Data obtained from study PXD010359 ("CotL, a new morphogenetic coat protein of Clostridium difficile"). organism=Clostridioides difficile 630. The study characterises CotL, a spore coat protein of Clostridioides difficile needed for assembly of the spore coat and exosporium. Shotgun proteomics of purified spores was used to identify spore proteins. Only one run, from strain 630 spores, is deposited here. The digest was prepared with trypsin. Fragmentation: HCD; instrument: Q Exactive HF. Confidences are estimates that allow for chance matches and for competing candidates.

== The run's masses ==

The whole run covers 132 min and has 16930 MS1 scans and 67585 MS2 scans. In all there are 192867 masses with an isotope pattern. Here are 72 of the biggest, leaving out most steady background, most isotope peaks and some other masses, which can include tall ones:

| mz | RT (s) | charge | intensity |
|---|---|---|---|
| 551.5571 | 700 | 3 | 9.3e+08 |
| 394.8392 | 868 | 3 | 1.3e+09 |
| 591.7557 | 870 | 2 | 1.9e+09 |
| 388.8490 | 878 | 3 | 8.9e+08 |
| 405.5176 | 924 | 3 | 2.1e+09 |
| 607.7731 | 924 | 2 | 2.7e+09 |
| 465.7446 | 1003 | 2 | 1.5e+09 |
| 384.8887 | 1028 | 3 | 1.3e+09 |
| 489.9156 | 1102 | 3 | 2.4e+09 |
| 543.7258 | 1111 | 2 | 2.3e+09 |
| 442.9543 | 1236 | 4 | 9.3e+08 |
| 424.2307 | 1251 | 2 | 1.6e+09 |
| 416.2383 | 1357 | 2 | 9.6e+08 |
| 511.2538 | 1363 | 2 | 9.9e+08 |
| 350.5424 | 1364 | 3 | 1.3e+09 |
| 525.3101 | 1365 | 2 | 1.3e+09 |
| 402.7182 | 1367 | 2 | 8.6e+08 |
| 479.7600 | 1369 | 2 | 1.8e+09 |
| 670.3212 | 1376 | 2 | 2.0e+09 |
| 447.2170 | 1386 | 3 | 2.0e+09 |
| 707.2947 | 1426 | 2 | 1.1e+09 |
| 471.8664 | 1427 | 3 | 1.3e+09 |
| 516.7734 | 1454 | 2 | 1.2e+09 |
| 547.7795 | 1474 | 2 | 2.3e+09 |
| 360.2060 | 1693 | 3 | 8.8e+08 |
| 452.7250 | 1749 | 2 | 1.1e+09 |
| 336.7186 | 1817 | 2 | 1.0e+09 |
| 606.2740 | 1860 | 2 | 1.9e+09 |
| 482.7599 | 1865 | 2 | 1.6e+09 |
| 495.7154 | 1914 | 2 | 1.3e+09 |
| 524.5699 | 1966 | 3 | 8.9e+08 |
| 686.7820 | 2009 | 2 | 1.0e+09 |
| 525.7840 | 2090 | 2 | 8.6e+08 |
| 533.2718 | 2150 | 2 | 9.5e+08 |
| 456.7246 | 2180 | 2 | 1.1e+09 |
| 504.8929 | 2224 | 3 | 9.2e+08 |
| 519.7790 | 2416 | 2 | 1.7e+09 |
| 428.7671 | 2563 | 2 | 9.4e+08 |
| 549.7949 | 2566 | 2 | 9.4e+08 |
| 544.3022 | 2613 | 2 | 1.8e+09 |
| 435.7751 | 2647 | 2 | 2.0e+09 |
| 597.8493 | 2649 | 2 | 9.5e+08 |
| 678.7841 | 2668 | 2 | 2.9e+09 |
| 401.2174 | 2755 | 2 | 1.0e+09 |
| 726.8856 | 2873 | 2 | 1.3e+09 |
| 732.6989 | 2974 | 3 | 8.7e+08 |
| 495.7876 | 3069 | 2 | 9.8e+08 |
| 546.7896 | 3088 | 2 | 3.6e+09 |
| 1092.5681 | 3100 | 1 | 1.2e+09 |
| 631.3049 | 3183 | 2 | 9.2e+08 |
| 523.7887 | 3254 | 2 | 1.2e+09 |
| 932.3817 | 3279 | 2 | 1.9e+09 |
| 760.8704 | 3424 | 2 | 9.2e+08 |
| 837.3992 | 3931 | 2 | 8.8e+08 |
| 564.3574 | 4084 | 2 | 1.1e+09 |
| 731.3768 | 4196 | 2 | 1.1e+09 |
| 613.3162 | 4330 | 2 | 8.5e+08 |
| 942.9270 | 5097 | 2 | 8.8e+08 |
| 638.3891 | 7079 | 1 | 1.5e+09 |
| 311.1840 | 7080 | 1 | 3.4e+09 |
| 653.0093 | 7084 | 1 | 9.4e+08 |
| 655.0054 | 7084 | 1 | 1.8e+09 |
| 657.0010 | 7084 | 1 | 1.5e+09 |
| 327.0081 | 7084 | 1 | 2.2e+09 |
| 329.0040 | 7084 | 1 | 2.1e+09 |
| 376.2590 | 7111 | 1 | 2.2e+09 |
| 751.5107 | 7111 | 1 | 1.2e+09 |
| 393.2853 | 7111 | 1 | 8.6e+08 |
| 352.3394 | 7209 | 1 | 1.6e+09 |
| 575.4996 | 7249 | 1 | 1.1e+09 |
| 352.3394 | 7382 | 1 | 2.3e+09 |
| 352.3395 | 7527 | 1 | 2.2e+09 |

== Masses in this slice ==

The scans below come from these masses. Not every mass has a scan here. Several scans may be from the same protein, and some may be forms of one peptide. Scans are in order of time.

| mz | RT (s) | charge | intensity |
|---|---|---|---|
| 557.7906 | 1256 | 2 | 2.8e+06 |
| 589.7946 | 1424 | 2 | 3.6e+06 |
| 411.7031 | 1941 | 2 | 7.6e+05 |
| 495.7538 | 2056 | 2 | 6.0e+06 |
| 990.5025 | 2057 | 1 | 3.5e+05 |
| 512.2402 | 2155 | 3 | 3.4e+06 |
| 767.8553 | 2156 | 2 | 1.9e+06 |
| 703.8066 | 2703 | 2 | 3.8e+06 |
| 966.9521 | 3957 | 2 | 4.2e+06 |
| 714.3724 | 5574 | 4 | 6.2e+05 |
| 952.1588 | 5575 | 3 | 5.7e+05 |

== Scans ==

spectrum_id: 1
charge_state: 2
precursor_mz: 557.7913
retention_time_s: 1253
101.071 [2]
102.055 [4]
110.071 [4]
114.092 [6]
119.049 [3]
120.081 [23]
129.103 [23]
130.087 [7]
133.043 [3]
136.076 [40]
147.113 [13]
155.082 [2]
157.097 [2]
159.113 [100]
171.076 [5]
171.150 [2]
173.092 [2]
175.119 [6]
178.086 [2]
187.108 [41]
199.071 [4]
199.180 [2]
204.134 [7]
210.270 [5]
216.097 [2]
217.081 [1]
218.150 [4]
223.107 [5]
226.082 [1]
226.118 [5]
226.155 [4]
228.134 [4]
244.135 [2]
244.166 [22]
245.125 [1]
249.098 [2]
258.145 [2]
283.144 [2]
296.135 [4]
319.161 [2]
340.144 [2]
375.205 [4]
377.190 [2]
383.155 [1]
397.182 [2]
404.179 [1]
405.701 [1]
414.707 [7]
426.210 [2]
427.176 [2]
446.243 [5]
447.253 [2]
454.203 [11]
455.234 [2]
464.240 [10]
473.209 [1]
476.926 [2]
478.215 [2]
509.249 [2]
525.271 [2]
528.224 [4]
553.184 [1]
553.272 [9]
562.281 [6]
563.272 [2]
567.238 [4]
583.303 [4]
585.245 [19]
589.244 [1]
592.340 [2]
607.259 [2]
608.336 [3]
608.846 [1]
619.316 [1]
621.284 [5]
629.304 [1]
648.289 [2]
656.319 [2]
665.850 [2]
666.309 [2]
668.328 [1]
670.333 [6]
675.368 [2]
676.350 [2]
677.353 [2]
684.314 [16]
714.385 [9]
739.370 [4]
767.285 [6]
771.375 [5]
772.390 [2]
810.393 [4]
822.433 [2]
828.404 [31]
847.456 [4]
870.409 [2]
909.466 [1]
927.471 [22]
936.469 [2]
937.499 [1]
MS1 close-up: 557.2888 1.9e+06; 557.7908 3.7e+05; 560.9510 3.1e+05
Ranked matches:
#1 SVVGTSHAMPK at M+1 (high, 99%)
Source protein: Iron-sulfur cluster-binding protein (CD630_33250, Q180H0)
Fragment assignments:
y1	147.11
y2	244.17
y3	375.21
y4	446.24
y5	583.30
y6	670.33
y7	771.38
y8	828.40
y8^2	414.71
y9	927.47
y9^2	464.24
b2	187.11
b7	668.33
b8	739.37
b9	870.41
y1-H2O	129.10
y1-NH3	130.09
y2-H2O	226.16
y7-H2O^2	377.19
y8-H2O	810.39
y8-H2O^2	405.70
y9-H2O	909.47
y9-H2O^2	455.23
a2	159.11
internal VG	157.10
internal VGT	258.15
internal SHA	296.14
internal HAM	340.14
internal TSHA	397.18
internal SHAM	427.18
immonium H	110.07

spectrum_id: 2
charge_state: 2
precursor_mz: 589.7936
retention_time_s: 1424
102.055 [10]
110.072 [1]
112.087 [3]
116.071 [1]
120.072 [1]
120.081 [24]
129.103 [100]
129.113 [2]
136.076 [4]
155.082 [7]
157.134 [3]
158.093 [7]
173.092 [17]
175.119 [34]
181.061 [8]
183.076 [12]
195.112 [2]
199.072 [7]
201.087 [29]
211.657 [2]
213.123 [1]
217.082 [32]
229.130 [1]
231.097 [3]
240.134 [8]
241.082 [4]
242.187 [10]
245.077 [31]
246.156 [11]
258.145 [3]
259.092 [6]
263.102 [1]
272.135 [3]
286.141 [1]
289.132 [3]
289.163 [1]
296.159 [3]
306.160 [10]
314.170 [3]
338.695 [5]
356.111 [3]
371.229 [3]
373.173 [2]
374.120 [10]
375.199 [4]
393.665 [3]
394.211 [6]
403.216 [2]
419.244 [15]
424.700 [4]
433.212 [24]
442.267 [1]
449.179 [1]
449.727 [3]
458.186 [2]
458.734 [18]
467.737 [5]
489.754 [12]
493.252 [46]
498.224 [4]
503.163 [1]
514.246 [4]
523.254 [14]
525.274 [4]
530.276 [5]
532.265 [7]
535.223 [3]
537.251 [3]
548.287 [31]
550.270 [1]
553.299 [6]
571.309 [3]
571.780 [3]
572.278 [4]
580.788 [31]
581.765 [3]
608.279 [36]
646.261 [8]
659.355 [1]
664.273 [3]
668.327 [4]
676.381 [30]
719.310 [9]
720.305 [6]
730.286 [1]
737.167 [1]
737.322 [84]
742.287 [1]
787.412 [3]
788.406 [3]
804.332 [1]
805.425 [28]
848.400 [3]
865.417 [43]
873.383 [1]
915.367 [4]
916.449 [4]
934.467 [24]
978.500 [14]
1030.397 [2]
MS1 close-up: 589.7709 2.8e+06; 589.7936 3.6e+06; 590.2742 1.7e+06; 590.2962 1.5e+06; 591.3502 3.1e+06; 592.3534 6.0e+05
Ranked matches:
#1 EALKEDGFNR (high, 99%)
Source protein: Iron-sulfur cluster-binding protein (CD630_33250, Q180H0)
Fragment assignments:
y1	175.12
y2	289.16
y4	493.25
y5	608.28
y6	737.32
y7	865.42
y7^2	433.21
y8	978.50
y8^2	489.75
y9^2	525.27
b2	201.09
b3	314.17
b4	442.27
b5	571.31
y1-NH3	158.09
y2-NH3	272.14
y6-H2O	719.31
y7-NH3^2	424.70
b2-H2O	183.08
b3-H2O	296.16
b5-H2O	553.30
b6-H2O	668.33
a1	102.06
a2	173.09
p-H2O^2	580.79
internal KE-H2O	240.13
internal LK	242.19
internal KE	258.15
internal LKE	371.23
internal KED	373.17
immonium R-NH3	112.09
immonium F	120.08
immonium R	129.11
Likely interfering peptide: DEEEKELMR/2 at m/z 589.77, with b2 245.08, y2 306.16, b3 374.12, y3 419.24, b4 503.16, y4 548.29, y5 676.38, y6 805.43, b7 873.38, y7 934.47

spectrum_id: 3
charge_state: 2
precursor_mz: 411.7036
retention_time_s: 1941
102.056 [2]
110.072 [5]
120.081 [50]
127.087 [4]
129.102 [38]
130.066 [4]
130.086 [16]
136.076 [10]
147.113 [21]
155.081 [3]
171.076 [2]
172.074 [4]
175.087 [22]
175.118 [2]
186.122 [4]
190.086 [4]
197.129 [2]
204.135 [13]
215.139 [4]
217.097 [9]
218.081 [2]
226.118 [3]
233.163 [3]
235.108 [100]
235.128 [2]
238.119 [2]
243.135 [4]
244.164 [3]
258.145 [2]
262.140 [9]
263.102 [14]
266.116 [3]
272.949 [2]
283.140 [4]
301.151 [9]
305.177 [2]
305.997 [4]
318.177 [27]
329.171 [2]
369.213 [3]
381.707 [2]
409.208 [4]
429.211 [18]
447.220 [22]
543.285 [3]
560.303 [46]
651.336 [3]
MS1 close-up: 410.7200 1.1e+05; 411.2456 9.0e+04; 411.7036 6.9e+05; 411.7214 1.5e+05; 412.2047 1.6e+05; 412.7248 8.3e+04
Ranked matches:
#1 DFLENGK (fairly high, 90%)
Source protein: Iron-sulfur cluster-binding protein (CD630_33250, Q180H0)
Fragment assignments:
y1	147.11
y2	204.14
y3	318.18
y4	447.22
y5	560.30
b2	263.10
y1-H2O	129.10
y1-NH3	130.09
y2-H2O	186.12
y3-NH3	301.15
y4-H2O	429.21
a2	235.11
internal LE-CO	215.14
internal LE	243.14
immonium E	102.06
immonium F	120.08

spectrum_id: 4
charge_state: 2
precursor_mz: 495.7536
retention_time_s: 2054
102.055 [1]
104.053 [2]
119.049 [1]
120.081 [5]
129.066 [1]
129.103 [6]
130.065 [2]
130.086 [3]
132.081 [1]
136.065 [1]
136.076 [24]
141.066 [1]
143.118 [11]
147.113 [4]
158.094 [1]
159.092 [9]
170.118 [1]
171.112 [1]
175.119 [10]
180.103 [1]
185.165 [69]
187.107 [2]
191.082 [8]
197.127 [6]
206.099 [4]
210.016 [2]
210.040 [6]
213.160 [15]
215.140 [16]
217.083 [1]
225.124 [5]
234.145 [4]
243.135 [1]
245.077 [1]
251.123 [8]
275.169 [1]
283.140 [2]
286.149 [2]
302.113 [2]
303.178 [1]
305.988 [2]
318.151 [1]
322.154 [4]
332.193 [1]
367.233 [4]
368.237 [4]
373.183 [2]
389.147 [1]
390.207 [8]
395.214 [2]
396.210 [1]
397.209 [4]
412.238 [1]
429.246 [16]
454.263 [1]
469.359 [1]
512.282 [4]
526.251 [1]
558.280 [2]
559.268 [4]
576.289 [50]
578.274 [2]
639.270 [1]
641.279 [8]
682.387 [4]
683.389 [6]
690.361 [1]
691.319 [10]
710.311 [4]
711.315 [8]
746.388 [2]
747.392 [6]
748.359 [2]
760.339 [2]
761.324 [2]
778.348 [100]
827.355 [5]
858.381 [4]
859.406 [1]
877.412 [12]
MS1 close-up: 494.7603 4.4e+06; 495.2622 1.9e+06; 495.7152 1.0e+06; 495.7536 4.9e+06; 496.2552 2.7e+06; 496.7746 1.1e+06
Ranked matches:
#1 LVSDWSQR (high, 99%)
Source protein: Iron-sulfur cluster-binding protein (CD630_33250, Q180H0)
Fragment assignments:
y1	175.12
y2	303.18
y3	390.21
y4	576.29
y5	691.32
y6	778.35
y7	877.41
b2	213.16
y1-NH3	158.09
y2-NH3	286.15
y3-NH3	373.18
y4-H2O	558.28
y4-NH3	559.27
y6-H2O	760.34
y6-NH3	761.32
y7-H2O	859.41
b4-H2O	397.21
a2	185.17
internal VS	187.11
internal DW	302.11
internal SDW	389.15
immonium W	159.09
Likely interfering peptide: ELGIM(ox)PGGAK/2 at m/z 494.76, with y1 147.11, b2 243.14, y3 275.17, y4 332.19, y5 429.25, y8 746.39

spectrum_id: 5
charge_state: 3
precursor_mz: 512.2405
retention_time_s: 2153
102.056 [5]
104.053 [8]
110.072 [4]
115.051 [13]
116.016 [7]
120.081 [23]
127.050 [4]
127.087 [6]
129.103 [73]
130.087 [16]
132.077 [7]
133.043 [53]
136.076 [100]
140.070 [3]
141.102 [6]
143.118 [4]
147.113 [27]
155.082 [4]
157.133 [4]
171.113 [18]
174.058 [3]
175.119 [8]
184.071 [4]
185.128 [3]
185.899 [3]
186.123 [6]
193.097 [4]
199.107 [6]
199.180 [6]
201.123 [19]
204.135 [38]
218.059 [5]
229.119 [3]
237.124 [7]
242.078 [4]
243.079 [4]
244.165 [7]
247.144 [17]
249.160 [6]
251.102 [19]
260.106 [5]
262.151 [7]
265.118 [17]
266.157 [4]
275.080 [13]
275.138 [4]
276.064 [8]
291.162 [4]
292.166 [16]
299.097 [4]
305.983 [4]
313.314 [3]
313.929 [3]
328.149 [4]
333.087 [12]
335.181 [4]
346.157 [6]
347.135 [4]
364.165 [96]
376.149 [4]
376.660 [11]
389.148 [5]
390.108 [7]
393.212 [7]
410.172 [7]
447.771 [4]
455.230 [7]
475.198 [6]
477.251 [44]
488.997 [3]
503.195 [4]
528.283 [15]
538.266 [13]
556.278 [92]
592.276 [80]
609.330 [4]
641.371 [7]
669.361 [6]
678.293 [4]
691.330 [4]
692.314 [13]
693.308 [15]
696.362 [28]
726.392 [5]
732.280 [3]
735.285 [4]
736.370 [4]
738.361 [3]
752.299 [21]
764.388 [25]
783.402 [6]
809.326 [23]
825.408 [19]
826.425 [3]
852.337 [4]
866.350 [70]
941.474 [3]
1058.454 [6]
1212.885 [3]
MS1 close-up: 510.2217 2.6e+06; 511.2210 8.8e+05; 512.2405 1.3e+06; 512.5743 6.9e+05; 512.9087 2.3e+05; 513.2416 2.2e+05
Ranked matches:
#1 KYTYIGGC(cam)DIC(cam)GK (high, 99%)
Source protein: Iron-sulfur cluster-binding protein (CD630_33250, Q180H0)
Fragment assignments:
y1	147.11
y2	204.14
y3	364.17
y4	477.25
y5	592.28
y6	752.30
y6^2	376.66
y7	809.33
y8	866.35
b2	292.17
b3	393.21
b4	556.28
b5	669.36
b5^2	335.18
b6	726.39
b7	783.40
b9	1058.45
y1-H2O	129.10
y1-NH3	130.09
y2-H2O	186.12
y3-H2O	346.16
y3-NH3	347.14
y6-NH3	735.29
b2-NH3	275.14
b4-H2O	538.27
a4	528.28
internal GG	115.05
internal IG-CO	143.12
internal IG	171.11
internal DI-CO	201.12
internal GC(cam)	218.06
internal DI	229.12
internal YT-CO	237.12
internal YT	265.12
internal GGC(cam)	275.08
internal C(cam)D	276.06
internal GC(cam)D	333.09
internal C(cam)DI	389.15
internal GGC(cam)D	390.11
immonium C(cam)	133.04
immonium Y	136.08

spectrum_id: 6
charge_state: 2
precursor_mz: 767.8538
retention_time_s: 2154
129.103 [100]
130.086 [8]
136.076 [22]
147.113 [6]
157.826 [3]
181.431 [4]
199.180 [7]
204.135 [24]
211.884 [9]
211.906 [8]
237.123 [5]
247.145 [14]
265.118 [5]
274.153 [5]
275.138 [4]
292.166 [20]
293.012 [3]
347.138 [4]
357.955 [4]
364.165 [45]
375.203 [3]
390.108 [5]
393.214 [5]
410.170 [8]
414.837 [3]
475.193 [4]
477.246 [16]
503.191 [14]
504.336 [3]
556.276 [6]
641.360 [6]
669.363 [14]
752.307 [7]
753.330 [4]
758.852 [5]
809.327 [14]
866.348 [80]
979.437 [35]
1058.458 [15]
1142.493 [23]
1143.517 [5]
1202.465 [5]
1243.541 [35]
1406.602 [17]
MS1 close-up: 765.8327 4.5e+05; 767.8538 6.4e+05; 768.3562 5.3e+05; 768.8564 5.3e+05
Same neutral mass as scan 5, in a different charge state and at about the same time. Shared peaks include that scan's b9, y1, y2, y3, y4, y6, y7 and y8.
Ranked matches:
#1 KYTYIGGC(cam)DIC(cam)GK (high, 99%)
Source protein: Iron-sulfur cluster-binding protein (CD630_33250, Q180H0)
Fragment assignments:
y1	147.11
y2	204.14
y3	364.17
y4	477.25
y6	752.31
y7	809.33
y8	866.35
y9	979.44
y10	1142.49
y11	1243.54
y12	1406.60
b2	292.17
b3	393.21
b4	556.28
b5	669.36
b9	1058.46
y1-H2O	129.10
y1-NH3	130.09
y3-NH3	347.14
b2-H2O	274.15
b2-NH3	275.14
b3-H2O	375.20
p-H2O^2	758.85
internal YT-CO	237.12
internal YT	265.12
internal GGC(cam)D	390.11
immonium Y	136.08

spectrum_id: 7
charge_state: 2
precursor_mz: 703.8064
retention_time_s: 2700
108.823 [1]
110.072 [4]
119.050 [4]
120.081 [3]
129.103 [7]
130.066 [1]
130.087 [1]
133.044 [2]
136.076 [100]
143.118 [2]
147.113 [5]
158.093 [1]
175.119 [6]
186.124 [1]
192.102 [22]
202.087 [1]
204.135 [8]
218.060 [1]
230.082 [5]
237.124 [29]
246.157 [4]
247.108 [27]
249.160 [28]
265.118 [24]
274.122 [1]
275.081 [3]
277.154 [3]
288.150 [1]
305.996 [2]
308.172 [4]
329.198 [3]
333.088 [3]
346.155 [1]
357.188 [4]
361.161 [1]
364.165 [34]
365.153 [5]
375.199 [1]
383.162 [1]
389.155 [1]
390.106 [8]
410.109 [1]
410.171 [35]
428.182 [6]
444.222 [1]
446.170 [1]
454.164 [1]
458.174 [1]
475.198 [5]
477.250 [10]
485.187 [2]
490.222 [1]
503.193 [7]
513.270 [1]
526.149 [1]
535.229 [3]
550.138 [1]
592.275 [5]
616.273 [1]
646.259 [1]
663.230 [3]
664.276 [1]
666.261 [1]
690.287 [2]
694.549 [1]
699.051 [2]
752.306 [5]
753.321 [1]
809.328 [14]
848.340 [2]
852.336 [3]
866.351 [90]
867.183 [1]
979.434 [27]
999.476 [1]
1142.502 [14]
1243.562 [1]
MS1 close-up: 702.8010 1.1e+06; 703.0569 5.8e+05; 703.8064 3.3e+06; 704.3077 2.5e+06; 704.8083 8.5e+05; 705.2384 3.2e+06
Compared with scan 6, the neutral mass is about 128.09 Da lighter. Recurring here: scan 6's y2, y3, y4, y6, y7, y8, y9 and y10. Moved by the same mass: scan 6's b3 to 265.12 (b2 here), b4 to 428.18 (b3 here).
Ranked matches:
#1 YTYIGGC(cam)DIC(cam)GK (high, 99%)
Source protein: Iron-sulfur cluster-binding protein (CD630_33250, Q180H0)
Fragment assignments:
y1	147.11
y2	204.14
y3	364.17
y4	477.25
y5	592.28
y6	752.31
y7	809.33
y8	866.35
y9	979.43
y9^2	490.22
y10	1142.50
b2	265.12
b3	428.18
y1-H2O	129.10
y1-NH3	130.09
y2-H2O	186.12
y3-H2O	346.16
y8-H2O	848.34
b2-H2O	247.11
b3-H2O	410.17
a2	237.12
internal GC(cam)	218.06
internal YI-CO	249.16
internal IC(cam)	274.12
internal GGC(cam)	275.08
internal YI	277.15
internal GC(cam)D	333.09
internal GGC(cam)D	390.11
internal GC(cam)DI	446.17
immonium C(cam)	133.04
immonium Y	136.08

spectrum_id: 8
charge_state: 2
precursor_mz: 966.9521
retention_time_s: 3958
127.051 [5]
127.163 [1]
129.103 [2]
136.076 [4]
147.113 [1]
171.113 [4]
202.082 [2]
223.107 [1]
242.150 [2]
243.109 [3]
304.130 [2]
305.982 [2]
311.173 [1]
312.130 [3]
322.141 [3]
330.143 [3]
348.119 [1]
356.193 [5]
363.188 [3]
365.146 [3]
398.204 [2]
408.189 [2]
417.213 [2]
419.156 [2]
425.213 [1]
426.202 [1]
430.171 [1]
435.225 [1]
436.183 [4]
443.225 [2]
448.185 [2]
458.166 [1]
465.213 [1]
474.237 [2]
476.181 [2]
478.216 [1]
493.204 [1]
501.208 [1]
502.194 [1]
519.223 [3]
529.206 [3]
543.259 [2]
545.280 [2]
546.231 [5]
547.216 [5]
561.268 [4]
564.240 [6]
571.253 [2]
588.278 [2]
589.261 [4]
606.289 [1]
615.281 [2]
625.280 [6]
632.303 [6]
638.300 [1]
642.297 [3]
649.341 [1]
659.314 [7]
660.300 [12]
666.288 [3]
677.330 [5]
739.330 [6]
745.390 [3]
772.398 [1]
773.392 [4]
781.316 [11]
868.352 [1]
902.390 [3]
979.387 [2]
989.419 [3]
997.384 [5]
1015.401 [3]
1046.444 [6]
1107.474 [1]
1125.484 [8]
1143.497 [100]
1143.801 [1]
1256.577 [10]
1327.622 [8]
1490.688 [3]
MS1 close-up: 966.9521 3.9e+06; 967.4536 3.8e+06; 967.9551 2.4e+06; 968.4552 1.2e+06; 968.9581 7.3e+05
Ranked matches:
#1 IGANSYAIPGSYNFDSEK (high, 99%)
Source protein: Iron-sulfur cluster-binding protein (CD630_33250, Q180H0)
Fragment assignments:
y1	147.11
y3	363.19
y4	478.22
y5	625.28
y6	739.33
y7	902.39
y8	989.42
y9	1046.44
y10	1143.50
y11	1256.58
y12	1327.62
y13	1490.69
b2	171.11
b3	242.15
b4	356.19
b5	443.23
b6	606.29
b7	677.33
y1-H2O	129.10
y10-H2O	1125.48
b5-H2O	425.21
b5-NH3	426.20
b6-H2O	588.28
b6-NH3	589.26
b7-H2O	659.31
b7-NH3	660.30
b8-H2O	772.40
b8-NH3	773.39
internal NS	202.08
internal GAN	243.11
internal SYA-H2O	304.13
internal SYA	322.14
internal GANS	330.14
internal NSY	365.15
internal SYAI	435.23
internal ANSY	436.18
internal PGSYN	519.22
internal PGSYNF	666.29
immonium Y	136.08

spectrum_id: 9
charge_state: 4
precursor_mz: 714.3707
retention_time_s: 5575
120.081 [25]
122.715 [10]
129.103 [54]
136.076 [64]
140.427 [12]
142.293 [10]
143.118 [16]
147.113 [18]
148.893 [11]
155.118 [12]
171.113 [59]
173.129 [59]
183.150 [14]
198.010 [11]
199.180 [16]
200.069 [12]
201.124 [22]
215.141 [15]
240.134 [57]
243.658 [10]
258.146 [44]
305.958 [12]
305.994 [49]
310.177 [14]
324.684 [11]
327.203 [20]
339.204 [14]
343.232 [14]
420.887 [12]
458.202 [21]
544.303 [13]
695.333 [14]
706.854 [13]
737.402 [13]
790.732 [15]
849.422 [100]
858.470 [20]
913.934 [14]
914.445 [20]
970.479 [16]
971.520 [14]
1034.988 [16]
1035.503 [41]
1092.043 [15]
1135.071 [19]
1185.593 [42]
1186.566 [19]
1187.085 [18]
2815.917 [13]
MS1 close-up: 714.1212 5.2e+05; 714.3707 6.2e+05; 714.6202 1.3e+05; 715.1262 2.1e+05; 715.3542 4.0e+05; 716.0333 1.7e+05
Ranked matches:
#1 IGSIITSLELEPTKRPENEYC(cam)LYK at M+1 (fairly high, 90%)
Source protein: Iron-sulfur cluster-binding protein (CD630_33250, Q180H0)
Fragment assignments:
y1	147.11
y2	310.18
y13^2	849.42
y14^2	913.93
y15^2	970.48
y16^2	1034.99
y18^2	1135.07
y19^2	1185.59
y19^3	790.73
b2	171.11
b3	258.15
y1-H2O	129.10
b3-H2O	240.13
a2	143.12
internal SI-CO	173.13
internal SI	201.12
internal IT	215.14
internal PTK	327.20
immonium Y	136.08

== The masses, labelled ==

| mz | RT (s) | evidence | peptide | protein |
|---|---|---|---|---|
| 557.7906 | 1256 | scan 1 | SVVGTSHAMPK at M+1 | Iron-sulfur cluster-binding protein (Q180H0) |
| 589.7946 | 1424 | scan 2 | EALKEDGFNR | Iron-sulfur cluster-binding protein (Q180H0) |
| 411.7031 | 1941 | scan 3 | DFLENGK | Iron-sulfur cluster-binding protein (Q180H0) |
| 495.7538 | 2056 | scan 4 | LVSDWSQR | Iron-sulfur cluster-binding protein (Q180H0) |
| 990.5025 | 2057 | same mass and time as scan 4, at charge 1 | LVSDWSQR | Iron-sulfur cluster-binding protein (Q180H0) |
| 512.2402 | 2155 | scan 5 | KYTYIGGC(cam)DIC(cam)GK | Iron-sulfur cluster-binding protein (Q180H0) |
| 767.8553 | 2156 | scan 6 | KYTYIGGC(cam)DIC(cam)GK | Iron-sulfur cluster-binding protein (Q180H0) |
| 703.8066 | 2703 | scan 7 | YTYIGGC(cam)DIC(cam)GK | Iron-sulfur cluster-binding protein (Q180H0) |
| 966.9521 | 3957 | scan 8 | IGANSYAIPGSYNFDSEK | Iron-sulfur cluster-binding protein (Q180H0) |
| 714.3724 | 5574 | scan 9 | IGSIITSLELEPTKRPENEYC(cam)LYK at M+1 | Iron-sulfur cluster-binding protein (Q180H0) |
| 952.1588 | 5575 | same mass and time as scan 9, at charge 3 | IGSIITSLELEPTKRPENEYC(cam)LYK at M+1 | Iron-sulfur cluster-binding protein (Q180H0) |

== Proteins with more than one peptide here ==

- Scans 1, 2, 3, 4, 5, 6, 7, 8 and 9: 8 peptides of Iron-sulfur cluster-binding protein (CD630_33250, Q180H0). These scans cover residues 46-63, 115-140, 167-190, 205-214 and 227-239 of its 253 residues.